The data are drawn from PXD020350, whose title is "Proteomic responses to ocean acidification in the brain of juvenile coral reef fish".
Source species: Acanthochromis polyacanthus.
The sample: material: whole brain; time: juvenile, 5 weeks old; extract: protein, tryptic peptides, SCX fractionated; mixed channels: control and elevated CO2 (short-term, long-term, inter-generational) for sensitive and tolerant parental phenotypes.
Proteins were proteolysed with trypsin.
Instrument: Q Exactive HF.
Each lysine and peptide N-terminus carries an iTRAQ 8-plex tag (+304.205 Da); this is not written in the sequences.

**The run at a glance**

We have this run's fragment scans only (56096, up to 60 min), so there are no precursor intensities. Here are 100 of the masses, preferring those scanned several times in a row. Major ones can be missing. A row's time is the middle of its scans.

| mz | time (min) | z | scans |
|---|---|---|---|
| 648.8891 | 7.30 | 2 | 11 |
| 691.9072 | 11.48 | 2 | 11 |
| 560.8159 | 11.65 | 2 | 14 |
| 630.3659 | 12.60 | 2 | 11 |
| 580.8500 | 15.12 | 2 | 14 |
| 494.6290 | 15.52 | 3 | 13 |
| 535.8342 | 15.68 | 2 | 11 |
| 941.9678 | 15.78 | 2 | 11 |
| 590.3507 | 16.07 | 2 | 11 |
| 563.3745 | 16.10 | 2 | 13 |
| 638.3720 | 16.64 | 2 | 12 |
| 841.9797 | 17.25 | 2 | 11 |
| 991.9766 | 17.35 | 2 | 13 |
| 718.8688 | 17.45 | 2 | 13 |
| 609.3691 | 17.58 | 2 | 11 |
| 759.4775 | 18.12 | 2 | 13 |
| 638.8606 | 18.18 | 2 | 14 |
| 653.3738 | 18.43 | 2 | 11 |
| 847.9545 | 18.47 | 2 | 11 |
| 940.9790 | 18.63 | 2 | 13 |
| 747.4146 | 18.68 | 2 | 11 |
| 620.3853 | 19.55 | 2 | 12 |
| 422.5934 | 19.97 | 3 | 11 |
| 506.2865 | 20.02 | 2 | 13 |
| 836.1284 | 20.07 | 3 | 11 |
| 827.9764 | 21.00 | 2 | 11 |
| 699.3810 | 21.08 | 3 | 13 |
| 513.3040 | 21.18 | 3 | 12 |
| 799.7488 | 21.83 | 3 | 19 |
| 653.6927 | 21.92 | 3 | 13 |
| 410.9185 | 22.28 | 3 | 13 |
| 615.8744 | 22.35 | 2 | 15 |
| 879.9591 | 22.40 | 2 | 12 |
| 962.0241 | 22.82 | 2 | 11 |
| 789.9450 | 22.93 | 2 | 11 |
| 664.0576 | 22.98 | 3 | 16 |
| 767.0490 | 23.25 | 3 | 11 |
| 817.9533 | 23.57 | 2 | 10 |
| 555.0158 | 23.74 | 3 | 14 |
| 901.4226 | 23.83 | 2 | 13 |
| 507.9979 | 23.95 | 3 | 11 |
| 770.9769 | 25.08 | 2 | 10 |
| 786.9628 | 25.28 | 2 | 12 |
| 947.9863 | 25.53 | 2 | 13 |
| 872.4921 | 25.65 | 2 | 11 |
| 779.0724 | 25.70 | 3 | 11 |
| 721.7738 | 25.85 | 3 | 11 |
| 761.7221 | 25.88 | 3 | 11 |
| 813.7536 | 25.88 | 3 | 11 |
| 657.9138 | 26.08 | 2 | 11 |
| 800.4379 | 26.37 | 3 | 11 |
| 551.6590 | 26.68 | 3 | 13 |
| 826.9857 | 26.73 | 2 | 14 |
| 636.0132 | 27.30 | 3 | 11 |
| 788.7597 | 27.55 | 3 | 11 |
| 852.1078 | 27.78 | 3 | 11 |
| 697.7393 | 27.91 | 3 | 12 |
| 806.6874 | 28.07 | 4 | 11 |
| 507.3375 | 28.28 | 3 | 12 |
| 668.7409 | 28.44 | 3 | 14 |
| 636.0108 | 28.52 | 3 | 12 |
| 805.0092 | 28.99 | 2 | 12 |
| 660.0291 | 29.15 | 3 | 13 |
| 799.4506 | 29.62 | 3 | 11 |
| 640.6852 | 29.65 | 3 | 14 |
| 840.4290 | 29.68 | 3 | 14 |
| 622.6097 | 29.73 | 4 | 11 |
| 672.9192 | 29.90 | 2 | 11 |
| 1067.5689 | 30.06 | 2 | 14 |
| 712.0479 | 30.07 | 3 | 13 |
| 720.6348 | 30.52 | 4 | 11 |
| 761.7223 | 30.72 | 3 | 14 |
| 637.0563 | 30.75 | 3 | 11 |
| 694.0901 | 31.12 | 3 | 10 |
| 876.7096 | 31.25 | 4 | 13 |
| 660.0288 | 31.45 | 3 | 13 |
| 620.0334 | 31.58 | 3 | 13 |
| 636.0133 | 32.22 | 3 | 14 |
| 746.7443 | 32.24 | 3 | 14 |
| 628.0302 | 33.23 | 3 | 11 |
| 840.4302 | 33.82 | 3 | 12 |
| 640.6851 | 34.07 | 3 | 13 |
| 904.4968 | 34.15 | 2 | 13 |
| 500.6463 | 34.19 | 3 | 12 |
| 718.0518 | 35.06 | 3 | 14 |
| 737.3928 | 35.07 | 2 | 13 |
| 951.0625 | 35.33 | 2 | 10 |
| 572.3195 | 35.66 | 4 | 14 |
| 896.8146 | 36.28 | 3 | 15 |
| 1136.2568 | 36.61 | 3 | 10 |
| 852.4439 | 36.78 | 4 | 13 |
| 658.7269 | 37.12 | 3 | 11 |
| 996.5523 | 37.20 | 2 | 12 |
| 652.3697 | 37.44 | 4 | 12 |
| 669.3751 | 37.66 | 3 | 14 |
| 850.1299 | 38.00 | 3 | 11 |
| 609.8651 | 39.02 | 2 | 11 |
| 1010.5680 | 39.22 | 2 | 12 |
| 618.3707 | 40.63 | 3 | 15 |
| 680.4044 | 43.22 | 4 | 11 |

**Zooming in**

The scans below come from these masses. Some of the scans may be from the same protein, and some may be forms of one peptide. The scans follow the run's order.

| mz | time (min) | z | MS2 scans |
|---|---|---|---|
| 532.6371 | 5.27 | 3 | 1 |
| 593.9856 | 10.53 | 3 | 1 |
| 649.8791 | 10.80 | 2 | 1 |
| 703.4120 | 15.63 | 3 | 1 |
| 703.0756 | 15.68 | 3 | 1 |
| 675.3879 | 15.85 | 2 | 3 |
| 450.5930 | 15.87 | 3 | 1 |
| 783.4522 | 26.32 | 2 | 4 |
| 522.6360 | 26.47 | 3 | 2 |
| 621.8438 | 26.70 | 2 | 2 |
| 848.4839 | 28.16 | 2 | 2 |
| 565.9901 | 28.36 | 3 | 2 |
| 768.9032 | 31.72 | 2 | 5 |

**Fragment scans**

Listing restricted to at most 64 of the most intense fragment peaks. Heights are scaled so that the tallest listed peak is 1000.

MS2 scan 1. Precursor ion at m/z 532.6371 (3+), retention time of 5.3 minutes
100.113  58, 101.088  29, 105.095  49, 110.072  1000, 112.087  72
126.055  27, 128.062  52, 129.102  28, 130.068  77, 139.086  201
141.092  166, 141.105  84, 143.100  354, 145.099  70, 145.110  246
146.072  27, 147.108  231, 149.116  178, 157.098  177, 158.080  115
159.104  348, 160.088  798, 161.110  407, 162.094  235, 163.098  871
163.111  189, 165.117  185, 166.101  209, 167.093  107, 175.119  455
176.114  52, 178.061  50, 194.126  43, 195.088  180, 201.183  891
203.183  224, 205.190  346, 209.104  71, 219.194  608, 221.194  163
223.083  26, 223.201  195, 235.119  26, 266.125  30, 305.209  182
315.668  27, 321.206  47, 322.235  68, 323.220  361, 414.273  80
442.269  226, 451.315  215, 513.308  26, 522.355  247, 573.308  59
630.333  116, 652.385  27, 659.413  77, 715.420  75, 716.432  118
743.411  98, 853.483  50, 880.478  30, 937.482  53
Peptide: HMGLHGHAK, 99%
Protein: Isocitrate dehydrogenase [NAD] subunit, mitochondrial (A0A3Q1EMC9)
Fragment annotation:
100.113  58 none, 101.088  29 none, 105.095  49 none, 110.072  1000 imm. H, 112.087  72 none
126.055  27 none, 128.062  52 none, 129.102  28 none, 130.068  77 none, 139.086  201 none
141.092  166 none, 141.105  84 none, 143.100  354 none, 145.099  70 none, 145.110  246 none
146.072  27 none, 147.108  231 none, 149.116  178 none, 157.098  177 none, 158.080  115 none
159.104  348 none, 160.088  798 none, 161.110  407 none, 162.094  235 none, 163.098  871 none
163.111  189 none, 165.117  185 none, 166.101  209 none, 167.093  107 none, 175.119  455 none
176.114  52 none, 178.061  50 none, 194.126  43 none, 195.088  180 none, 201.183  891 none
203.183  224 none, 205.190  346 none, 209.104  71 none, 219.194  608 none, 221.194  163 none
223.083  26 none, 223.201  195 none, 235.119  26 none, 266.125  30 none, 305.209  182 whole tag
315.668  27 b3^2, 321.206  47 none, 322.235  68 none, 323.220  361 none, 414.273  80 a1
442.269  226 b1, 451.315  215 y1, 513.308  26 none, 522.355  247 y2, 573.308  59 b2
630.333  116 b3, 652.385  27 none, 659.413  77 y3, 715.420  75 a4, 716.432  118 y4
743.411  98 b4, 853.483  50 y5, 880.478  30 b5, 937.482  53 b6

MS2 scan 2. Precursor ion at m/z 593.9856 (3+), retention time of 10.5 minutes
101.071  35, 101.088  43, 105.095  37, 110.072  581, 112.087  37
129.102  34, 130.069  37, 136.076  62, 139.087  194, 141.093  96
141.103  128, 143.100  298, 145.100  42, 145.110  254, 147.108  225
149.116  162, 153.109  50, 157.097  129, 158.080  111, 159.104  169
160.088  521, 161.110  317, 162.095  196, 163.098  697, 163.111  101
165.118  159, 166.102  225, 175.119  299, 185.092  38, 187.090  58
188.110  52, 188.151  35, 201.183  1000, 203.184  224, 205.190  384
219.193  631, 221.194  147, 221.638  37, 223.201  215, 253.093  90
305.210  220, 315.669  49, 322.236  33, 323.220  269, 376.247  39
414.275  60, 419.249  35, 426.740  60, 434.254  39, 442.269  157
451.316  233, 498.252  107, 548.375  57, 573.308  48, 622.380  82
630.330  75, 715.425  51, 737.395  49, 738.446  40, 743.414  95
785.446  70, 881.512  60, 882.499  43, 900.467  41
Peptide: HMGLHDYGNK, 99%
Protein: a variant or close relative of Isocitrate dehydrogenase [NAD] subunit, mitochondrial (A0A3Q1EMC9)
Fragment annotation:
101.071  35 none, 101.088  43 none, 105.095  37 none, 110.072  581 imm. H, 112.087  37 none
129.102  34 none, 130.069  37 none, 136.076  62 imm. Y, 139.087  194 none, 141.093  96 none
141.103  128 none, 143.100  298 none, 145.100  42 none, 145.110  254 none, 147.108  225 none
149.116  162 none, 153.109  50 none, 157.097  129 none, 158.080  111 none, 159.104  169 none
160.088  521 none, 161.110  317 none, 162.095  196 none, 163.098  697 none, 163.111  101 none
165.118  159 none, 166.102  225 none, 175.119  299 none, 185.092  38 none, 187.090  58 none
188.110  52 none, 188.151  35 none, 201.183  1000 none, 203.184  224 none, 205.190  384 none
219.193  631 none, 221.194  147 none, 221.638  37 b1^2, 223.201  215 none, 253.093  90 none
305.210  220 whole tag, 315.669  49 b3^2, 322.236  33 none, 323.220  269 none, 376.247  39 none
414.275  60 a1, 419.249  35 none, 426.740  60 none, 434.254  39 none, 442.269  157 b1
451.316  233 y1, 498.252  107 b6^2, 548.375  57 none, 573.308  48 b2, 622.380  82 y3
630.330  75 b3, 715.425  51 none, 737.395  49 none, 738.446  40 none, 743.414  95 b4
785.446  70 y4, 881.512  60 none, 882.499  43 none, 900.467  41 y5

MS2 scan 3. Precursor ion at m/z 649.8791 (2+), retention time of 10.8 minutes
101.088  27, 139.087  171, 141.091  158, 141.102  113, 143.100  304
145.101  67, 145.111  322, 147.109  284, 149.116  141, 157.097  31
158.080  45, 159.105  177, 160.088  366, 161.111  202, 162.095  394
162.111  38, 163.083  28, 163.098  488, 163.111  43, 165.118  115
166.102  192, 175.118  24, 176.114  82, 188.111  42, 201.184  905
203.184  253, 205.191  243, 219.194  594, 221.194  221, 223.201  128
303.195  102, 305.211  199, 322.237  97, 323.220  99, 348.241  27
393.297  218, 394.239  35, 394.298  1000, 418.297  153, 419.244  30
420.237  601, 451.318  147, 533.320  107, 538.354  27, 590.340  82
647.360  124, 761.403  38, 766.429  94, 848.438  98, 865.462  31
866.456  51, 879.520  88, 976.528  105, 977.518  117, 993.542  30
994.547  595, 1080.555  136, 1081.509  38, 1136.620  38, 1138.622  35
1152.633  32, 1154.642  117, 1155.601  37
Peptide: DLGGNSK, 90%
Protein: Isocitrate dehydrogenase [NAD] subunit, mitochondrial (A0A3Q1EMC9)
Fragment annotation:
101.088  27 none, 139.087  171 none, 141.091  158 none, 141.102  113 none, 143.100  304 none
145.101  67 none, 145.111  322 none, 147.109  284 none, 149.116  141 none, 157.097  31 none
158.080  45 none, 159.105  177 none, 160.088  366 none, 161.111  202 none, 162.095  394 none
162.111  38 none, 163.083  28 none, 163.098  488 none, 163.111  43 none, 165.118  115 none
166.102  192 none, 175.118  24 none, 176.114  82 none, 188.111  42 none, 201.184  905 none
203.184  253 none, 205.191  243 none, 219.194  594 none, 221.194  221 none, 223.201  128 none
303.195  102 none, 305.211  199 whole tag, 322.237  97 none, 323.220  99 none, 348.241  27 none
393.297  218 none, 394.239  35 none, 394.298  1000 none, 418.297  153 none, 419.244  30 none
420.237  601 b1, 451.318  147 y1, 533.320  107 b2, 538.354  27 y2, 590.340  82 b3
647.360  124 b4, 761.403  38 b5, 766.429  94 y5, 848.438  98 b6, 865.462  31 none
866.456  51 none, 879.520  88 y6, 976.528  105 none, 977.518  117 none, 993.542  30 none
994.547  595 none, 1080.555  136 none, 1081.509  38 none, 1136.620  38 none, 1138.622  35 none
1152.633  32 none, 1154.642  117 none, 1155.601  37 none

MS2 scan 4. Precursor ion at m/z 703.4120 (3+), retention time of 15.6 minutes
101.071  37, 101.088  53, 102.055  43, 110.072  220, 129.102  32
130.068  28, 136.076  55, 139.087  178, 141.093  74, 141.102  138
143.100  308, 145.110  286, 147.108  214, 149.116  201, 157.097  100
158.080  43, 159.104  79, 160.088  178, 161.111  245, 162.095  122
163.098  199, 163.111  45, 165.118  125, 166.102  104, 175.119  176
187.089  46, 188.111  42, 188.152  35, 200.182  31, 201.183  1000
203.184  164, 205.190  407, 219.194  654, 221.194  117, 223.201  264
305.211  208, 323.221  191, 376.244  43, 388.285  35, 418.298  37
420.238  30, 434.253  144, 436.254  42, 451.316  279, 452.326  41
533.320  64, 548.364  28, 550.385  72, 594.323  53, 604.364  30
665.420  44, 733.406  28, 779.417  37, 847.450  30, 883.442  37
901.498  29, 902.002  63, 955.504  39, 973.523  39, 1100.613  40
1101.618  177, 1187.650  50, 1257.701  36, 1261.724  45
Peptide: EVAENYKDVK at M+1, 90%
Protein: a variant or close relative of Isocitrate dehydrogenase [NAD] subunit, mitochondrial (A0A3Q1EMC9)
Fragment annotation:
101.071  37 none, 101.088  53 none, 102.055  43 imm. E, 110.072  220 none, 129.102  32 none
130.068  28 none, 136.076  55 imm. Y, 139.087  178 none, 141.093  74 none, 141.102  138 none
143.100  308 none, 145.110  286 none, 147.108  214 none, 149.116  201 none, 157.097  100 none
158.080  43 none, 159.104  79 none, 160.088  178 none, 161.111  245 none, 162.095  122 none
163.098  199 none, 163.111  45 none, 165.118  125 none, 166.102  104 none, 175.119  176 none
187.089  46 none, 188.111  42 none, 188.152  35 none, 200.182  31 none, 201.183  1000 none
203.184  164 none, 205.190  407 none, 219.194  654 none, 221.194  117 none, 223.201  264 none
305.211  208 whole tag, 323.221  191 none, 376.244  43 none, 388.285  35 none, 418.298  37 none
420.238  30 none, 434.253  144 b1, 436.254  42 none, 451.316  279 y1, 452.326  41 none
533.320  64 b2, 548.364  28 none, 550.385  72 y2, 594.323  53 none, 604.364  30 b3
665.420  44 y3, 733.406  28 b4, 779.417  37 b8^2, 847.450  30 b5, 883.442  37 none
901.498  29 none, 902.002  63 none, 955.504  39 none, 973.523  39 none, 1100.613  40 none
1101.618  177 none, 1187.650  50 none, 1257.701  36 none, 1261.724  45 none

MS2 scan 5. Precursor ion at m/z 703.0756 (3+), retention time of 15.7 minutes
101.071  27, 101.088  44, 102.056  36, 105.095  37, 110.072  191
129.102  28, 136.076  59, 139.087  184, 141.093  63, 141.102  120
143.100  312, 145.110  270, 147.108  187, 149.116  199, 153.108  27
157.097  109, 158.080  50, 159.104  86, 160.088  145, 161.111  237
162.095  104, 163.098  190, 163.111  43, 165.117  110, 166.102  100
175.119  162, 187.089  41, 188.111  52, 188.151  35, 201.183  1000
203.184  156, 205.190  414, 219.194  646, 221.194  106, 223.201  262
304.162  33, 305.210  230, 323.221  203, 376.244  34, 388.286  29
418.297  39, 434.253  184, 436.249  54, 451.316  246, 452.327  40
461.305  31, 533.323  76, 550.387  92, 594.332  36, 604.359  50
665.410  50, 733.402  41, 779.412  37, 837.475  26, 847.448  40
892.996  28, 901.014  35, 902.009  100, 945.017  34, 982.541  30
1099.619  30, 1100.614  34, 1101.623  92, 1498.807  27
Peptide: EVAENYKDVK, 90%
Protein: a variant or close relative of Isocitrate dehydrogenase [NAD] subunit, mitochondrial (A0A3Q1EMC9)
Fragment annotation:
101.071  27 none, 101.088  44 none, 102.056  36 imm. E, 105.095  37 none, 110.072  191 none
129.102  28 none, 136.076  59 imm. Y, 139.087  184 none, 141.093  63 none, 141.102  120 none
143.100  312 none, 145.110  270 none, 147.108  187 none, 149.116  199 none, 153.108  27 none
157.097  109 none, 158.080  50 none, 159.104  86 none, 160.088  145 none, 161.111  237 none
162.095  104 none, 163.098  190 none, 163.111  43 none, 165.117  110 none, 166.102  100 none
175.119  162 none, 187.089  41 none, 188.111  52 none, 188.151  35 none, 201.183  1000 none
203.184  156 none, 205.190  414 none, 219.194  646 none, 221.194  106 none, 223.201  262 none
304.162  33 none, 305.210  230 whole tag, 323.221  203 none, 376.244  34 none, 388.286  29 none
418.297  39 none, 434.253  184 b1, 436.249  54 none, 451.316  246 y1, 452.327  40 none
461.305  31 none, 533.323  76 b2, 550.387  92 y2, 594.332  36 none, 604.359  50 b3
665.410  50 y3, 733.402  41 b4, 779.412  37 b8^2, 837.475  26 y9^2, 847.448  40 b5
892.996  28 none, 901.014  35 none, 902.009  100 none, 945.017  34 none, 982.541  30 none
1099.619  30 none, 1100.614  34 none, 1101.623  92 none, 1498.807  27 none

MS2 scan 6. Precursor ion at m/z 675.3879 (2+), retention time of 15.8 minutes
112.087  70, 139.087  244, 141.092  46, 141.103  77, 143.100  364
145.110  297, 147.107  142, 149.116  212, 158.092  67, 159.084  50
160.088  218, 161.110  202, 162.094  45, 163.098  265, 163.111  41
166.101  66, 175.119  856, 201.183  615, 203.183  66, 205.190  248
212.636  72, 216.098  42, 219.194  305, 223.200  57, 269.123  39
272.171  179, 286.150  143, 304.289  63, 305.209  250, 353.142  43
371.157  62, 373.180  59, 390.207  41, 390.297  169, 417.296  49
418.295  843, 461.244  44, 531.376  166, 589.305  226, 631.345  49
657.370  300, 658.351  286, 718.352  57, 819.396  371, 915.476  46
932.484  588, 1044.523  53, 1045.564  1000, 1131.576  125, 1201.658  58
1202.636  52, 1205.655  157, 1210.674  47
Peptide: LITEQASQR, 99%
Protein: Isocitrate dehydrogenase [NAD] subunit, mitochondrial (A0A3Q1EMC9)
Fragment annotation:
112.087  70 imm. R-NH3, 139.087  244 none, 141.092  46 none, 141.103  77 none, 143.100  364 none
145.110  297 none, 147.107  142 none, 149.116  212 none, 158.092  67 y1-NH3, 159.084  50 none
160.088  218 none, 161.110  202 none, 162.094  45 none, 163.098  265 none, 163.111  41 none
166.101  66 none, 175.119  856 y1, 201.183  615 none, 203.183  66 none, 205.190  248 none
212.636  72 none, 216.098  42 none, 219.194  305 none, 223.200  57 none, 269.123  39 none
272.171  179 none, 286.150  143 y2-NH3, 304.289  63 none, 305.209  250 none, 353.142  43 none
371.157  62 none, 373.180  59 y3-NH3, 390.207  41 y3, 390.297  169 a1, 417.296  49 none
418.295  843 b1, 461.244  44 y4, 531.376  166 b2, 589.305  226 y5, 631.345  49 none
657.370  300 none, 658.351  286 none, 718.352  57 y6, 819.396  371 y7, 915.476  46 none
932.484  588 y8, 1044.523  53 none, 1045.564  1000 none, 1131.576  125 none, 1201.658  58 none
1202.636  52 none, 1205.655  157 none, 1210.674  47 none

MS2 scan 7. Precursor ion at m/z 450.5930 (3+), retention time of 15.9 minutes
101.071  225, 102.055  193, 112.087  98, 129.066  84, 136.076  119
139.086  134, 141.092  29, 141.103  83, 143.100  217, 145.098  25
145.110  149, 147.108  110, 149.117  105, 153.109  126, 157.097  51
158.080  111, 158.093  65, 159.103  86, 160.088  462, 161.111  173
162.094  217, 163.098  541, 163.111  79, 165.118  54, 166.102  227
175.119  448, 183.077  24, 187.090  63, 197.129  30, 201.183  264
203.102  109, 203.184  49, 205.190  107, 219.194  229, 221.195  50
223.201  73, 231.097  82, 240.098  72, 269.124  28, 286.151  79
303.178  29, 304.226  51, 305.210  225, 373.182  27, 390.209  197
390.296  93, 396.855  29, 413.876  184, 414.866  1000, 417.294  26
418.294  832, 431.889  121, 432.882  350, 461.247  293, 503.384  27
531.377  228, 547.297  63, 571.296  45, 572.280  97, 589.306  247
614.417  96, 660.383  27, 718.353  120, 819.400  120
The same neutral mass as scan 6, in a different charge state and at about the same time. The peaks in common include that scan's b1, b2, y1, y3, y4, y5, y6 and y7.
Peptide: LITEQASQR, 99%
Protein: Isocitrate dehydrogenase [NAD] subunit, mitochondrial (A0A3Q1EMC9)
Fragment annotation:
101.071  225 imm. Q, 102.055  193 imm. E, 112.087  98 imm. R-NH3, 129.066  84 none, 136.076  119 none
139.086  134 none, 141.092  29 none, 141.103  83 none, 143.100  217 none, 145.098  25 none
145.110  149 none, 147.108  110 none, 149.117  105 none, 153.109  126 none, 157.097  51 none
158.080  111 none, 158.093  65 y1-NH3, 159.103  86 none, 160.088  462 none, 161.111  173 none
162.094  217 none, 163.098  541 none, 163.111  79 none, 165.118  54 none, 166.102  227 none
175.119  448 y1, 183.077  24 none, 187.090  63 none, 197.129  30 none, 201.183  264 none
203.102  109 none, 203.184  49 none, 205.190  107 none, 219.194  229 none, 221.195  50 none
223.201  73 none, 231.097  82 none, 240.098  72 none, 269.124  28 none, 286.151  79 y2-NH3
303.178  29 y2, 304.226  51 none, 305.210  225 none, 373.182  27 y3-NH3, 390.209  197 y3
390.296  93 none, 396.855  29 none, 413.876  184 none, 414.866  1000 none, 417.294  26 none
418.294  832 b1, 431.889  121 none, 432.882  350 none, 461.247  293 y4, 503.384  27 a2
531.377  228 b2, 547.297  63 none, 571.296  45 y5-H2O, 572.280  97 y5-NH3, 589.306  247 y5
614.417  96 b3-H2O, 660.383  27 none, 718.353  120 y6, 819.400  120 y7

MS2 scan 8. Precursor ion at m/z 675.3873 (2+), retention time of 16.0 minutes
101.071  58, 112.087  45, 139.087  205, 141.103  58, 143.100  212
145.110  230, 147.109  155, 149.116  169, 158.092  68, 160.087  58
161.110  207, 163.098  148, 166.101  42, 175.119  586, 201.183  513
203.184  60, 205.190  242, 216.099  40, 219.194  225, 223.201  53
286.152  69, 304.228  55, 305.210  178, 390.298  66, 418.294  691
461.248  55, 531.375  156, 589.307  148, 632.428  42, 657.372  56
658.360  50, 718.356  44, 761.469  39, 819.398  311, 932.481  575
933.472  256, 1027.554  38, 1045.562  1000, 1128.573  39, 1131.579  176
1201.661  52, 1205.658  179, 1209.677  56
The same precursor as scan 6 and at about the same time. Recurring here: that scan's b1, b2, y1, y4, y5, y6, y7 and y8.
Peptide: LITEQASQR, 99%
Protein: Isocitrate dehydrogenase [NAD] subunit, mitochondrial (A0A3Q1EMC9)
Fragment annotation:
101.071  58 imm. Q, 112.087  45 imm. R-NH3, 139.087  205 none, 141.103  58 none, 143.100  212 none
145.110  230 none, 147.109  155 none, 149.116  169 none, 158.092  68 y1-NH3, 160.087  58 none
161.110  207 none, 163.098  148 none, 166.101  42 none, 175.119  586 y1, 201.183  513 none
203.184  60 none, 205.190  242 none, 216.099  40 none, 219.194  225 none, 223.201  53 none
286.152  69 y2-NH3, 304.228  55 none, 305.210  178 whole tag, 390.298  66 a1, 418.294  691 b1
461.248  55 y4, 531.375  156 b2, 589.307  148 y5, 632.428  42 b3, 657.372  56 none
658.360  50 none, 718.356  44 y6, 761.469  39 b4, 819.398  311 y7, 932.481  575 y8
933.472  256 none, 1027.554  38 none, 1045.562  1000 none, 1128.573  39 none, 1131.579  176 none
1201.661  52 none, 1205.658  179 none, 1209.677  56 none

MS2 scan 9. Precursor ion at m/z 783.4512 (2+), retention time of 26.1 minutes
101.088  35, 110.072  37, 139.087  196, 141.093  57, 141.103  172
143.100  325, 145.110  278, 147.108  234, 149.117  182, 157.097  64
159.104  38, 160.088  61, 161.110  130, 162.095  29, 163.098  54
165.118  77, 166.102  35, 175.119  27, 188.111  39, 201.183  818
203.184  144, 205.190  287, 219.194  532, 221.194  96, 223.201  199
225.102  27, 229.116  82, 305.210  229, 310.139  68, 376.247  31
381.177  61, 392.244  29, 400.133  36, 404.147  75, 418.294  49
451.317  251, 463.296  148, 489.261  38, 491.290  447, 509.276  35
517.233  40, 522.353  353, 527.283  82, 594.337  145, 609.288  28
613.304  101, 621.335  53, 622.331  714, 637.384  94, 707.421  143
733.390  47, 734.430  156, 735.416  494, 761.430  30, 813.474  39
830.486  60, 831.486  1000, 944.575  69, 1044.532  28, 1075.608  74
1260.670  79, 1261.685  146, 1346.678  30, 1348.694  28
Peptide: WMIPPDAK, 99%
Protein: Isocitrate dehydrogenase [NAD] subunit, mitochondrial (A0A3Q1EMC9)
Fragment annotation:
101.088  35 none, 110.072  37 none, 139.087  196 none, 141.093  57 none, 141.103  172 none
143.100  325 none, 145.110  278 none, 147.108  234 none, 149.117  182 none, 157.097  64 none
159.104  38 none, 160.088  61 none, 161.110  130 none, 162.095  29 none, 163.098  54 none
165.118  77 none, 166.102  35 none, 175.119  27 none, 188.111  39 none, 201.183  818 none
203.184  144 none, 205.190  287 none, 219.194  532 none, 221.194  96 none, 223.201  199 none
225.102  27 none, 229.116  82 none, 305.210  229 whole tag, 310.139  68 internal PPD, 376.247  31 none
381.177  61 internal PPDA, 392.244  29 none, 400.133  36 none, 404.147  75 none, 418.294  49 none
451.317  251 y1, 463.296  148 a1, 489.261  38 none, 491.290  447 b1, 509.276  35 none
517.233  40 none, 522.353  353 y2, 527.283  82 none, 594.337  145 a2, 609.288  28 none
613.304  101 none, 621.335  53 none, 622.331  714 b2, 637.384  94 y3, 707.421  143 a3
733.390  47 none, 734.430  156 y4, 735.416  494 b3, 761.430  30 none, 813.474  39 y5-H2O
830.486  60 none, 831.486  1000 y5, 944.575  69 y6, 1044.532  28 none, 1075.608  74 y7
1260.670  79 none, 1261.685  146 none, 1346.678  30 none, 1348.694  28 none

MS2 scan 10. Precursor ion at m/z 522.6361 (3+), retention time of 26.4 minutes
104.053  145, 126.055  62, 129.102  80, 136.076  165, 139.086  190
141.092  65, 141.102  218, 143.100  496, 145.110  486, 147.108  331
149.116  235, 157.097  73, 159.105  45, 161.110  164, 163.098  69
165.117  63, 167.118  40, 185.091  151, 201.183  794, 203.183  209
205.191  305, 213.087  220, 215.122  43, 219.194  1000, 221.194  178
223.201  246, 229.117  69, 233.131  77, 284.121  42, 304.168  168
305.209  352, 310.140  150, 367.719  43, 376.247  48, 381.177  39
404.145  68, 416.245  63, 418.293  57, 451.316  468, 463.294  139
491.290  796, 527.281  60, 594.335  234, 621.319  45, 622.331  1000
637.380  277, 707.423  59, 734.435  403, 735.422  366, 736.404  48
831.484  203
Same neutral mass as scan 9, in a different charge state and at about the same time. The peaks in common include scan 9's b1, b2, y1, y3, y4 and y5.
Peptide: WMIPPDAK, 99%
Protein: Isocitrate dehydrogenase [NAD] subunit, mitochondrial (A0A3Q1EMC9)
Fragment annotation:
104.053  145 imm. M, 126.055  62 none, 129.102  80 none, 136.076  165 none, 139.086  190 none
141.092  65 none, 141.102  218 none, 143.100  496 none, 145.110  486 none, 147.108  331 none
149.116  235 none, 157.097  73 none, 159.105  45 none, 161.110  164 none, 163.098  69 none
165.117  63 none, 167.118  40 none, 185.091  151 none, 201.183  794 none, 203.183  209 none
205.191  305 none, 213.087  220 none, 215.122  43 none, 219.194  1000 none, 221.194  178 none
223.201  246 none, 229.117  69 none, 233.131  77 none, 284.121  42 internal PDA, 304.168  168 none
305.209  352 whole tag, 310.140  150 internal PPD, 367.719  43 y4^2, 376.247  48 none, 381.177  39 internal PPDA
404.145  68 none, 416.245  63 y5^2, 418.293  57 none, 451.316  468 y1, 463.294  139 a1
491.290  796 b1, 527.281  60 none, 594.335  234 a2, 621.319  45 none, 622.331  1000 b2
637.380  277 y3, 707.423  59 a3, 734.435  403 y4, 735.422  366 none, 736.404  48 none
831.484  203 y5

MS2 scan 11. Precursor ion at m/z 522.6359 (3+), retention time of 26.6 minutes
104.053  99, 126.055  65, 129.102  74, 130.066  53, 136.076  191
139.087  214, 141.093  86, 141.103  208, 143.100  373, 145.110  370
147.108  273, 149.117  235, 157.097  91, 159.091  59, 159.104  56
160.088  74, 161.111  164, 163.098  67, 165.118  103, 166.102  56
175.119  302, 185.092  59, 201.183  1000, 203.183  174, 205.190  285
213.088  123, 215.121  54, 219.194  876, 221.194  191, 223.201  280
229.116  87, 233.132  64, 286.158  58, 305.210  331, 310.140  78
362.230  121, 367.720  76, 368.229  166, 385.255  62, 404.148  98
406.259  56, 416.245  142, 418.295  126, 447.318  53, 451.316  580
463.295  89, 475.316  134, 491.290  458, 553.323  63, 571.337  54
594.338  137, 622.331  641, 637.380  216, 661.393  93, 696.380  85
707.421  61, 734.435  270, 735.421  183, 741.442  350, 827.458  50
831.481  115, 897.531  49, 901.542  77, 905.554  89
The same precursor as scan 10 and at about the same time. The peaks in common include scan 10's b1, b2, y1, y3, y4, y4^2, y5 and y5^2.
Peptide: WMIPPDAK, 99%
Protein: Isocitrate dehydrogenase [NAD] subunit, mitochondrial (A0A3Q1EMC9)
Fragment annotation:
104.053  99 imm. M, 126.055  65 none, 129.102  74 none, 130.066  53 none, 136.076  191 none
139.087  214 none, 141.093  86 none, 141.103  208 none, 143.100  373 none, 145.110  370 none
147.108  273 none, 149.117  235 none, 157.097  91 none, 159.091  59 imm. W, 159.104  56 none
160.088  74 none, 161.111  164 none, 163.098  67 none, 165.118  103 none, 166.102  56 none
175.119  302 none, 185.092  59 none, 201.183  1000 none, 203.183  174 none, 205.190  285 none
213.088  123 none, 215.121  54 none, 219.194  876 none, 221.194  191 none, 223.201  280 none
229.116  87 none, 233.132  64 none, 286.158  58 none, 305.210  331 whole tag, 310.140  78 internal PPD
362.230  121 none, 367.720  76 y4^2, 368.229  166 none, 385.255  62 none, 404.148  98 none
406.259  56 none, 416.245  142 y5^2, 418.295  126 none, 447.318  53 none, 451.316  580 y1
463.295  89 a1, 475.316  134 none, 491.290  458 b1, 553.323  63 none, 571.337  54 none
594.338  137 a2, 622.331  641 b2, 637.380  216 y3, 661.393  93 none, 696.380  85 none
707.421  61 a3, 734.435  270 y4, 735.421  183 b3, 741.442  350 none, 827.458  50 none
831.481  115 y5, 897.531  49 none, 901.542  77 none, 905.554  89 none

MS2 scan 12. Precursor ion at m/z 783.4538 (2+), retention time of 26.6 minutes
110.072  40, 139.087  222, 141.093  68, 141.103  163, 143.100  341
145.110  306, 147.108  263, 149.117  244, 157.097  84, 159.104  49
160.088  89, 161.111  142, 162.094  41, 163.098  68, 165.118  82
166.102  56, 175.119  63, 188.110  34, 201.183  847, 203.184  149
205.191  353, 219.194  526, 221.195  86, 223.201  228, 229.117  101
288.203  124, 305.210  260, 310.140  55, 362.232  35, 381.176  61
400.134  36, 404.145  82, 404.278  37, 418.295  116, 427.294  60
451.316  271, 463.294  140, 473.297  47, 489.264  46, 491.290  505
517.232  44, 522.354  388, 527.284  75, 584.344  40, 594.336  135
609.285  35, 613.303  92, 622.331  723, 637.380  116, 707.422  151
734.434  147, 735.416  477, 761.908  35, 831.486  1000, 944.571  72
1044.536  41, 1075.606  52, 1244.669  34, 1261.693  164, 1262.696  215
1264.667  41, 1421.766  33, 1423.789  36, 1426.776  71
Same precursor as scan 9. Recurring here: scan 9's b3, y1, y2, y3, y4, y5, y6 and y7.
Peptide: WMIPPDAK, 99%
Protein: Isocitrate dehydrogenase [NAD] subunit, mitochondrial (A0A3Q1EMC9)
Fragment annotation:
110.072  40 none, 139.087  222 none, 141.093  68 none, 141.103  163 none, 143.100  341 none
145.110  306 none, 147.108  263 none, 149.117  244 none, 157.097  84 none, 159.104  49 none
160.088  89 none, 161.111  142 none, 162.094  41 none, 163.098  68 none, 165.118  82 none
166.102  56 none, 175.119  63 none, 188.110  34 none, 201.183  847 none, 203.184  149 none
205.191  353 none, 219.194  526 none, 221.195  86 none, 223.201  228 none, 229.117  101 none
288.203  124 none, 305.210  260 whole tag, 310.140  55 internal PPD, 362.232  35 none, 381.176  61 internal PPDA
400.134  36 none, 404.145  82 none, 404.278  37 none, 418.295  116 none, 427.294  60 none
451.316  271 y1, 463.294  140 a1, 473.297  47 none, 489.264  46 none, 491.290  505 b1
517.232  44 none, 522.354  388 y2, 527.284  75 none, 584.344  40 none, 594.336  135 a2
609.285  35 none, 613.303  92 none, 622.331  723 b2, 637.380  116 y3, 707.422  151 a3
734.434  147 y4, 735.416  477 b3, 761.908  35 none, 831.486  1000 y5, 944.571  72 y6
1044.536  41 b6, 1075.606  52 y7, 1244.669  34 none, 1261.693  164 none, 1262.696  215 none
1264.667  41 none, 1421.766  33 none, 1423.789  36 none, 1426.776  71 none

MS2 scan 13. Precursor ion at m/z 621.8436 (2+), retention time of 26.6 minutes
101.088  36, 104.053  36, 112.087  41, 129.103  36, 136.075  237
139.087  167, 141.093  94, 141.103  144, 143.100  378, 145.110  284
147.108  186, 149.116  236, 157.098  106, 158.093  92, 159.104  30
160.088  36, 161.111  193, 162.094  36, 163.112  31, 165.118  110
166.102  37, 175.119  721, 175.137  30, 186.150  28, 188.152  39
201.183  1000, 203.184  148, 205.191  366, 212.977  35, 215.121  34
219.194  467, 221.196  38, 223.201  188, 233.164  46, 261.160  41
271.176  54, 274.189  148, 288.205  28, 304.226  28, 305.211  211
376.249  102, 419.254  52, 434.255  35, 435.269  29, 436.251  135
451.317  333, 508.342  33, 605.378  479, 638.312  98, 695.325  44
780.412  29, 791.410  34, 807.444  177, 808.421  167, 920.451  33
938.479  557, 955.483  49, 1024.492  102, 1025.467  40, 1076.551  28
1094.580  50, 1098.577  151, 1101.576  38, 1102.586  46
Peptide: MSDGLFLR, 99%
Protein: Isocitrate dehydrogenase [NAD] subunit, mitochondrial (A0A3Q1EMC9)
Fragment annotation:
101.088  36 none, 104.053  36 imm. M, 112.087  41 imm. R-NH3, 129.103  36 none, 136.075  237 none
139.087  167 none, 141.093  94 none, 141.103  144 none, 143.100  378 none, 145.110  284 none
147.108  186 none, 149.116  236 none, 157.098  106 none, 158.093  92 y1-NH3, 159.104  30 none
160.088  36 none, 161.111  193 none, 162.094  36 none, 163.112  31 none, 165.118  110 none
166.102  37 none, 175.119  721 y1, 175.137  30 none, 186.150  28 none, 188.152  39 none
201.183  1000 none, 203.184  148 none, 205.191  366 none, 212.977  35 none, 215.121  34 none
219.194  467 none, 221.196  38 none, 223.201  188 none, 233.164  46 none, 261.160  41 none
271.176  54 y2-NH3, 274.189  148 none, 288.205  28 y2, 304.226  28 none, 305.211  211 whole tag
376.249  102 none, 419.254  52 none, 434.255  35 none, 435.269  29 y3, 436.251  135 b1
451.317  333 none, 508.342  33 none, 605.378  479 y5, 638.312  98 b3, 695.325  44 b4
780.412  29 none, 791.410  34 none, 807.444  177 y7, 808.421  167 b5, 920.451  33 none
938.479  557 none, 955.483  49 b6, 1024.492  102 none, 1025.467  40 none, 1076.551  28 none
1094.580  50 none, 1098.577  151 none, 1101.576  38 none, 1102.586  46 none

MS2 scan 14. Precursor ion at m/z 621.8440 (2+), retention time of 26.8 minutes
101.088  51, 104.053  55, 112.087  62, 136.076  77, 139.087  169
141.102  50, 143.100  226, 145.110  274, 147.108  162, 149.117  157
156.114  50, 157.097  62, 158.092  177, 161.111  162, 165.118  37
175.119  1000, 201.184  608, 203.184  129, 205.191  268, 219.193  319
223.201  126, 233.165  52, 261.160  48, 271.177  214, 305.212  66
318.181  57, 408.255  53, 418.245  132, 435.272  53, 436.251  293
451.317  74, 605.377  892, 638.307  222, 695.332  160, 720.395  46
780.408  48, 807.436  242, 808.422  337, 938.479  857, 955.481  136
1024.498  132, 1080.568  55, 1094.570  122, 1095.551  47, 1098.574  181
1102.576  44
Same precursor as scan 13 and at about the same time. Recurring here: that scan's b3, b4, b5, b6, y1, y3, y5 and y7.
Peptide: MSDGLFLR, 99%
Protein: Isocitrate dehydrogenase [NAD] subunit, mitochondrial (A0A3Q1EMC9)
Fragment annotation:
101.088  51 none, 104.053  55 imm. M, 112.087  62 imm. R-NH3, 136.076  77 none, 139.087  169 none
141.102  50 none, 143.100  226 none, 145.110  274 none, 147.108  162 none, 149.117  157 none
156.114  50 none, 157.097  62 none, 158.092  177 y1-NH3, 161.111  162 none, 165.118  37 none
175.119  1000 y1, 201.184  608 none, 203.184  129 none, 205.191  268 none, 219.193  319 none
223.201  126 none, 233.165  52 internal LF-CO, 261.160  48 internal LF, 271.177  214 y2-NH3, 305.212  66 whole tag
318.181  57 internal GLF, 408.255  53 a1, 418.245  132 y3-NH3, 435.272  53 y3, 436.251  293 b1
451.317  74 none, 605.377  892 y5, 638.307  222 b3, 695.332  160 b4, 720.395  46 y6
780.408  48 none, 807.436  242 y7, 808.422  337 b5, 938.479  857 none, 955.481  136 b6
1024.498  132 none, 1080.568  55 none, 1094.570  122 none, 1095.551  47 none, 1098.574  181 none
1102.576  44 none

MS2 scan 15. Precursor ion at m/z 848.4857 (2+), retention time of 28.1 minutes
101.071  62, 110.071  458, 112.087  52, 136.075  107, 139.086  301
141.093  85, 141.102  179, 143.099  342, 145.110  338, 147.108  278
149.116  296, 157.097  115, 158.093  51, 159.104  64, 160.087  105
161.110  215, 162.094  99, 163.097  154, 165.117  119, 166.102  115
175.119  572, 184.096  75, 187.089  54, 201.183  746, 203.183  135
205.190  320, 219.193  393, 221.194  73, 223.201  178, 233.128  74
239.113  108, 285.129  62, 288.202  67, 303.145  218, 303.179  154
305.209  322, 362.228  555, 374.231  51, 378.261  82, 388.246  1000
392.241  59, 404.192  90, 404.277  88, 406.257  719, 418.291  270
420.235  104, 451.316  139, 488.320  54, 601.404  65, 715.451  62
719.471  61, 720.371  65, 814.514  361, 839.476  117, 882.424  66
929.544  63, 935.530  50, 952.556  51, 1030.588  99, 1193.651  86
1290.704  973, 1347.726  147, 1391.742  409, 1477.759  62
Peptide: TPYTDVNLVTIR, 99%
Protein: Isocitrate dehydrogenase [NAD] subunit, mitochondrial (A0A3Q1EMC9)
Fragment annotation:
101.071  62 none, 110.071  458 none, 112.087  52 imm. R-NH3, 136.075  107 imm. Y, 139.086  301 none
141.093  85 none, 141.102  179 none, 143.099  342 none, 145.110  338 none, 147.108  278 none
149.116  296 none, 157.097  115 none, 158.093  51 y1-NH3, 159.104  64 none, 160.087  105 none
161.110  215 none, 162.094  99 none, 163.097  154 none, 165.117  119 none, 166.102  115 none
175.119  572 y1, 184.096  75 none, 187.089  54 none, 201.183  746 none, 203.183  135 none
205.190  320 none, 219.193  393 none, 221.194  73 none, 223.201  178 none, 233.128  74 none
239.113  108 none, 285.129  62 none, 288.202  67 y2, 303.145  218 none, 303.179  154 none
305.209  322 none, 362.228  555 none, 374.231  51 none, 378.261  82 a1, 388.246  1000 none
392.241  59 none, 404.192  90 none, 404.277  88 none, 406.257  719 b1, 418.291  270 none
420.235  104 none, 451.316  139 none, 488.320  54 y4, 601.404  65 y5, 715.451  62 y6
719.471  61 none, 720.371  65 none, 814.514  361 y7, 839.476  117 precursor-H2O^2, 882.424  66 none
929.544  63 y8, 935.530  50 none, 952.556  51 none, 1030.588  99 y9, 1193.651  86 y10
1290.704  973 y11, 1347.726  147 none, 1391.742  409 b10-NH3, 1477.759  62 none

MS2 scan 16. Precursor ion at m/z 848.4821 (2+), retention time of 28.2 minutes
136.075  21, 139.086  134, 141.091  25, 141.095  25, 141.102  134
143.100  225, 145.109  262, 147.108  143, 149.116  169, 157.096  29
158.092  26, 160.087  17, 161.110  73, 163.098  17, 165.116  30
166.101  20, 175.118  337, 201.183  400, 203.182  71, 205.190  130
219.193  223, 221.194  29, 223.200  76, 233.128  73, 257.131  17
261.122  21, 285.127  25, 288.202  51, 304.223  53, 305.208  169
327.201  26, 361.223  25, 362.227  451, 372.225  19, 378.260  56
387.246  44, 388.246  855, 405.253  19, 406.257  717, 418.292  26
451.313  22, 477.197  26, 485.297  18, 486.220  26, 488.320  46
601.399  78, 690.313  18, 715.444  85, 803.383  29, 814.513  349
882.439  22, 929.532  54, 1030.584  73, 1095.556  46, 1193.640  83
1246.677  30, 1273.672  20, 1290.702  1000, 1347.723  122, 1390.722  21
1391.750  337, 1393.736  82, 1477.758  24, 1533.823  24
Same precursor as scan 15 and at about the same time. The peaks in common include that scan's y4, y5, y6, y7, y8, y9, y10 and y11.
Peptide: TPYTDVNLVTIR, 99%
Protein: Isocitrate dehydrogenase [NAD] subunit, mitochondrial (A0A3Q1EMC9)
Fragment annotation:
136.075  21 imm. Y, 139.086  134 none, 141.091  25 none, 141.095  25 none, 141.102  134 none
143.100  225 none, 145.109  262 none, 147.108  143 none, 149.116  169 none, 157.096  29 none
158.092  26 y1-NH3, 160.087  17 none, 161.110  73 none, 163.098  17 none, 165.116  30 none
166.101  20 none, 175.118  337 y1, 201.183  400 none, 203.182  71 none, 205.190  130 none
219.193  223 none, 221.194  29 none, 223.200  76 none, 233.128  73 internal PY-CO, 257.131  17 none
261.122  21 internal PY, 285.127  25 none, 288.202  51 y2, 304.223  53 none, 305.208  169 none
327.201  26 internal VNL, 361.223  25 none, 362.227  451 none, 372.225  19 y3-NH3, 378.260  56 a1
387.246  44 none, 388.246  855 none, 405.253  19 none, 406.257  717 b1, 418.292  26 none
451.313  22 none, 477.197  26 internal PYTD, 485.297  18 b2-H2O, 486.220  26 none, 488.320  46 y4
601.399  78 y5, 690.313  18 none, 715.444  85 y6, 803.383  29 none, 814.513  349 y7
882.439  22 b5, 929.532  54 y8, 1030.584  73 y9, 1095.556  46 b7, 1193.640  83 y10
1246.677  30 none, 1273.672  20 y11-NH3, 1290.702  1000 y11, 1347.723  122 none, 1390.722  21 none
1391.750  337 b10-NH3, 1393.736  82 none, 1477.758  24 none, 1533.823  24 none

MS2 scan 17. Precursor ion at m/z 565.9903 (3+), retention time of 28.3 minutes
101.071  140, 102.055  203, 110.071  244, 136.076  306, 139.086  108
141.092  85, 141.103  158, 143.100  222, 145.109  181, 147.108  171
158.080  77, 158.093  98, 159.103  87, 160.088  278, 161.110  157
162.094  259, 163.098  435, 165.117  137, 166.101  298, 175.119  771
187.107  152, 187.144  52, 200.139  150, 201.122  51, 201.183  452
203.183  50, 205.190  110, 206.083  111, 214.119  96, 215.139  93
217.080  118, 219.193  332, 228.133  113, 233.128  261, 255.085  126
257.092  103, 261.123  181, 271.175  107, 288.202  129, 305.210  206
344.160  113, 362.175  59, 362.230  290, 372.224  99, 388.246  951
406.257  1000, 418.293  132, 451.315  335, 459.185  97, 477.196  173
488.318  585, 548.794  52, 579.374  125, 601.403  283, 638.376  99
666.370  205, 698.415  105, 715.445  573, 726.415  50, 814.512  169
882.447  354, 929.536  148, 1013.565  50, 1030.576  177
Same neutral mass as scan 16, in a different charge state and at about the same time. Recurring here: that scan's y1, y2, y4, y5, y6, y7, y8 and y9.
Peptide: TPYTDVNLVTIR, 99%
Protein: Isocitrate dehydrogenase [NAD] subunit, mitochondrial (A0A3Q1EMC9)
Fragment annotation:
101.071  140 none, 102.055  203 none, 110.071  244 none, 136.076  306 imm. Y, 139.086  108 none
141.092  85 none, 141.103  158 none, 143.100  222 none, 145.109  181 none, 147.108  171 none
158.080  77 none, 158.093  98 y1-NH3, 159.103  87 none, 160.088  278 none, 161.110  157 none
162.094  259 none, 163.098  435 none, 165.117  137 none, 166.101  298 none, 175.119  771 y1
187.107  152 none, 187.144  52 none, 200.139  150 none, 201.122  51 none, 201.183  452 none
203.183  50 none, 205.190  110 none, 206.083  111 none, 214.119  96 none, 215.139  93 none
217.080  118 none, 219.193  332 none, 228.133  113 none, 233.128  261 none, 255.085  126 none
257.092  103 none, 261.123  181 none, 271.175  107 y2-NH3, 288.202  129 y2, 305.210  206 whole tag
344.160  113 none, 362.175  59 none, 362.230  290 none, 372.224  99 y3-NH3, 388.246  951 none
406.257  1000 b1, 418.293  132 none, 451.315  335 none, 459.185  97 none, 477.196  173 internal PYTD
488.318  585 y4, 548.794  52 none, 579.374  125 none, 601.403  283 y5, 638.376  99 a3
666.370  205 b3, 698.415  105 y6-NH3, 715.445  573 y6, 726.415  50 none, 814.512  169 y7
882.447  354 b5, 929.536  148 y8, 1013.565  50 y9-NH3, 1030.576  177 y9

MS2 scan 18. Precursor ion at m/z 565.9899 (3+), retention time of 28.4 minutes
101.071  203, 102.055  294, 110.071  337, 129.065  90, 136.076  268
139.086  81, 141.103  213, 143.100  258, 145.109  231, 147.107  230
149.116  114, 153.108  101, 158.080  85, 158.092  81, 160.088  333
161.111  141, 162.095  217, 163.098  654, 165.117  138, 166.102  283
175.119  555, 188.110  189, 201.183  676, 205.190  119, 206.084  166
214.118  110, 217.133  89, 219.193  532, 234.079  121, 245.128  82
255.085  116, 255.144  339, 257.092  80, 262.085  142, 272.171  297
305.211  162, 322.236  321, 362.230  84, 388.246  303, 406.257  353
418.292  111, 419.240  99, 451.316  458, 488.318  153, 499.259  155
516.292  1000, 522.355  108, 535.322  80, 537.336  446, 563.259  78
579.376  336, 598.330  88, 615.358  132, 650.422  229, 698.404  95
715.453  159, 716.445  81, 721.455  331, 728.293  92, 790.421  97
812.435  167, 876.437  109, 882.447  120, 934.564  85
Same precursor as scan 17 and at about the same time. Shared peaks include scan 17's b1, b5, y1, y4 and y6.
Peptide: TPYTDVNLVTIR, 90%
Protein: Isocitrate dehydrogenase [NAD] subunit, mitochondrial (A0A3Q1EMC9)
Fragment annotation:
101.071  203 none, 102.055  294 none, 110.071  337 none, 129.065  90 none, 136.076  268 imm. Y
139.086  81 none, 141.103  213 none, 143.100  258 none, 145.109  231 none, 147.107  230 none
149.116  114 none, 153.108  101 none, 158.080  85 none, 158.092  81 y1-NH3, 160.088  333 none
161.111  141 none, 162.095  217 none, 163.098  654 none, 165.117  138 none, 166.102  283 none
175.119  555 y1, 188.110  189 none, 201.183  676 none, 205.190  119 none, 206.084  166 none
214.118  110 none, 217.133  89 none, 219.193  532 none, 234.079  121 none, 245.128  82 none
255.085  116 none, 255.144  339 none, 257.092  80 none, 262.085  142 none, 272.171  297 none
305.211  162 whole tag, 322.236  321 none, 362.230  84 none, 388.246  303 none, 406.257  353 b1
418.292  111 none, 419.240  99 none, 451.316  458 none, 488.318  153 y4, 499.259  155 none
516.292  1000 none, 522.355  108 none, 535.322  80 none, 537.336  446 none, 563.259  78 none
579.376  336 none, 598.330  88 none, 615.358  132 none, 650.422  229 none, 698.404  95 none
715.453  159 y6, 716.445  81 none, 721.455  331 none, 728.293  92 none, 790.421  97 none
812.435  167 none, 876.437  109 none, 882.447  120 b5, 934.564  85 none

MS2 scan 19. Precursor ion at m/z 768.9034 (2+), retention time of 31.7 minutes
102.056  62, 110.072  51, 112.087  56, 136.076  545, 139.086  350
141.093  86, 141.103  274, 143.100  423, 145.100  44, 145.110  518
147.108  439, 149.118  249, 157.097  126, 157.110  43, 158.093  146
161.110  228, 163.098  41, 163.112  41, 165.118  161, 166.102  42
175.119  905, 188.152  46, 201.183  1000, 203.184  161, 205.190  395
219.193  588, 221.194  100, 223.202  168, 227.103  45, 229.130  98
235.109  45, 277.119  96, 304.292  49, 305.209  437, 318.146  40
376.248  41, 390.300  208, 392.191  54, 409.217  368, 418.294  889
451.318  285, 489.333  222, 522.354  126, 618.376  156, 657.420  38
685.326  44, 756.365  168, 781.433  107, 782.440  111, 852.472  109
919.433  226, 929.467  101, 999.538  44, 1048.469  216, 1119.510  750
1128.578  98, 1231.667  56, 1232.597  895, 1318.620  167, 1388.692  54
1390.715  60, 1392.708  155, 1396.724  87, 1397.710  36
Peptide: IAEYAFEYAR, 99%
Protein: Isocitrate dehydrogenase [NAD] subunit, mitochondrial (A0A3Q1EMC9)
Fragment annotation:
102.056  62 imm. E, 110.072  51 none, 112.087  56 imm. R-NH3, 136.076  545 imm. Y, 139.086  350 none
141.093  86 none, 141.103  274 none, 143.100  423 none, 145.100  44 none, 145.110  518 none
147.108  439 none, 149.118  249 none, 157.097  126 none, 157.110  43 none, 158.093  146 y1-NH3
161.110  228 none, 163.098  41 none, 163.112  41 none, 165.118  161 none, 166.102  42 none
175.119  905 y1, 188.152  46 none, 201.183  1000 none, 203.184  161 none, 205.190  395 none
219.193  588 none, 221.194  100 none, 223.202  168 none, 227.103  45 none, 229.130  98 y2-NH3
235.109  45 none, 277.119  96 none, 304.292  49 none, 305.209  437 whole tag, 318.146  40 none
376.248  41 none, 390.300  208 a1, 392.191  54 y3-NH3, 409.217  368 y3, 418.294  889 b1
451.318  285 none, 489.333  222 b2, 522.354  126 none, 618.376  156 b3, 657.420  38 none
685.326  44 y5, 756.365  168 y6, 781.433  107 b4, 782.440  111 none, 852.472  109 b5
919.433  226 y7, 929.467  101 none, 999.538  44 b6, 1048.469  216 y8, 1119.510  750 y9
1128.578  98 b7, 1231.667  56 none, 1232.597  895 none, 1318.620  167 none, 1388.692  54 none
1390.715  60 none, 1392.708  155 none, 1396.724  87 none, 1397.710  36 none

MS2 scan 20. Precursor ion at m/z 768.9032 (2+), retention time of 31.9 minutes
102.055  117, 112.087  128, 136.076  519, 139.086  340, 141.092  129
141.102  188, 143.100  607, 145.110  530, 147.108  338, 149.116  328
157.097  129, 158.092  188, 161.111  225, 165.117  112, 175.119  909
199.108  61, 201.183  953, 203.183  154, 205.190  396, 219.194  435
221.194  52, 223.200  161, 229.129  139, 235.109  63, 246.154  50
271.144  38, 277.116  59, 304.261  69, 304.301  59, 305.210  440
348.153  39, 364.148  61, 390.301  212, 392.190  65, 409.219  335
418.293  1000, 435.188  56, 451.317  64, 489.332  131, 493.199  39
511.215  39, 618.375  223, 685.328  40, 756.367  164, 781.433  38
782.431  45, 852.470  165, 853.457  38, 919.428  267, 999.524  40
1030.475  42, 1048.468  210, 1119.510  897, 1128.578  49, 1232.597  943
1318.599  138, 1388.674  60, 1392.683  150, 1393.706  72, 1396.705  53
The same precursor as scan 19 and at about the same time. The peaks in common include scan 19's b7, y1, y3, y5, y6, y7, y8 and y9.
Peptide: IAEYAFEYAR, 99%
Protein: Isocitrate dehydrogenase [NAD] subunit, mitochondrial (A0A3Q1EMC9)
Fragment annotation:
102.055  117 imm. E, 112.087  128 imm. R-NH3, 136.076  519 imm. Y, 139.086  340 none, 141.092  129 none
141.102  188 none, 143.100  607 none, 145.110  530 none, 147.108  338 none, 149.116  328 none
157.097  129 none, 158.092  188 y1-NH3, 161.111  225 none, 165.117  112 none, 175.119  909 y1
199.108  61 none, 201.183  953 none, 203.183  154 none, 205.190  396 none, 219.194  435 none
221.194  52 none, 223.200  161 none, 229.129  139 y2-NH3, 235.109  63 internal YA, 246.154  50 y2
271.144  38 none, 277.116  59 internal FE, 304.261  69 none, 304.301  59 none, 305.210  440 whole tag
348.153  39 internal AFE, 364.148  61 internal AEY, 390.301  212 a1, 392.190  65 y3-NH3, 409.219  335 y3
418.293  1000 b1, 435.188  56 internal AEYA, 451.317  64 none, 489.332  131 b2, 493.199  39 none
511.215  39 internal EYAF, 618.375  223 b3, 685.328  40 y5, 756.367  164 y6, 781.433  38 b4
782.431  45 none, 852.470  165 b5, 853.457  38 none, 919.428  267 y7, 999.524  40 none
1030.475  42 y8-H2O, 1048.468  210 y8, 1119.510  897 y9, 1128.578  49 b7, 1232.597  943 none
1318.599  138 none, 1388.674  60 none, 1392.683  150 none, 1393.706  72 none, 1396.705  53 none

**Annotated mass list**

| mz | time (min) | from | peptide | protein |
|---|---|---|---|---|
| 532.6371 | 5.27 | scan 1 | HMGLHGHAK | Isocitrate dehydrogenase [NAD] subunit, mitochondrial (A0A3Q1EMC9) |
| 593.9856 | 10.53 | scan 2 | HMGLHDYGNK | a variant or close relative of Isocitrate dehydrogenase [NAD] subunit, mitochondrial (A0A3Q1EMC9) |
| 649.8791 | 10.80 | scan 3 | DLGGNSK | Isocitrate dehydrogenase [NAD] subunit, mitochondrial (A0A3Q1EMC9) |
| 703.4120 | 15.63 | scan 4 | EVAENYKDVK at M+1 | a variant or close relative of Isocitrate dehydrogenase [NAD] subunit, mitochondrial (A0A3Q1EMC9) |
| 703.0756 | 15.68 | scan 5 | EVAENYKDVK | a variant or close relative of Isocitrate dehydrogenase [NAD] subunit, mitochondrial (A0A3Q1EMC9) |
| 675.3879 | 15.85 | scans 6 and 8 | LITEQASQR | Isocitrate dehydrogenase [NAD] subunit, mitochondrial (A0A3Q1EMC9) |
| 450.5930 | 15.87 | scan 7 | LITEQASQR | Isocitrate dehydrogenase [NAD] subunit, mitochondrial (A0A3Q1EMC9) |
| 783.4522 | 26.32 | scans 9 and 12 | WMIPPDAK | Isocitrate dehydrogenase [NAD] subunit, mitochondrial (A0A3Q1EMC9) |
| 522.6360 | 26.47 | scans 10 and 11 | WMIPPDAK | Isocitrate dehydrogenase [NAD] subunit, mitochondrial (A0A3Q1EMC9) |
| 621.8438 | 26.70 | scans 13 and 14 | MSDGLFLR | Isocitrate dehydrogenase [NAD] subunit, mitochondrial (A0A3Q1EMC9) |
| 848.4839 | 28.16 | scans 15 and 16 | TPYTDVNLVTIR | Isocitrate dehydrogenase [NAD] subunit, mitochondrial (A0A3Q1EMC9) |
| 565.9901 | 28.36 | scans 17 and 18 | TPYTDVNLVTIR | Isocitrate dehydrogenase [NAD] subunit, mitochondrial (A0A3Q1EMC9) |
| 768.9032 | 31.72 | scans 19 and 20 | IAEYAFEYAR | Isocitrate dehydrogenase [NAD] subunit, mitochondrial (A0A3Q1EMC9) |

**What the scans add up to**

- Scans 1, 2, 3, 4, 5, 6, 7, 8, 9, 10, 11, 12, 13, 14, 15, 16, 17, 18, 19 and 20: 9 peptides of Isocitrate dehydrogenase [NAD] subunit, mitochondrial (A0A3Q1EMC9) or of its close relatives.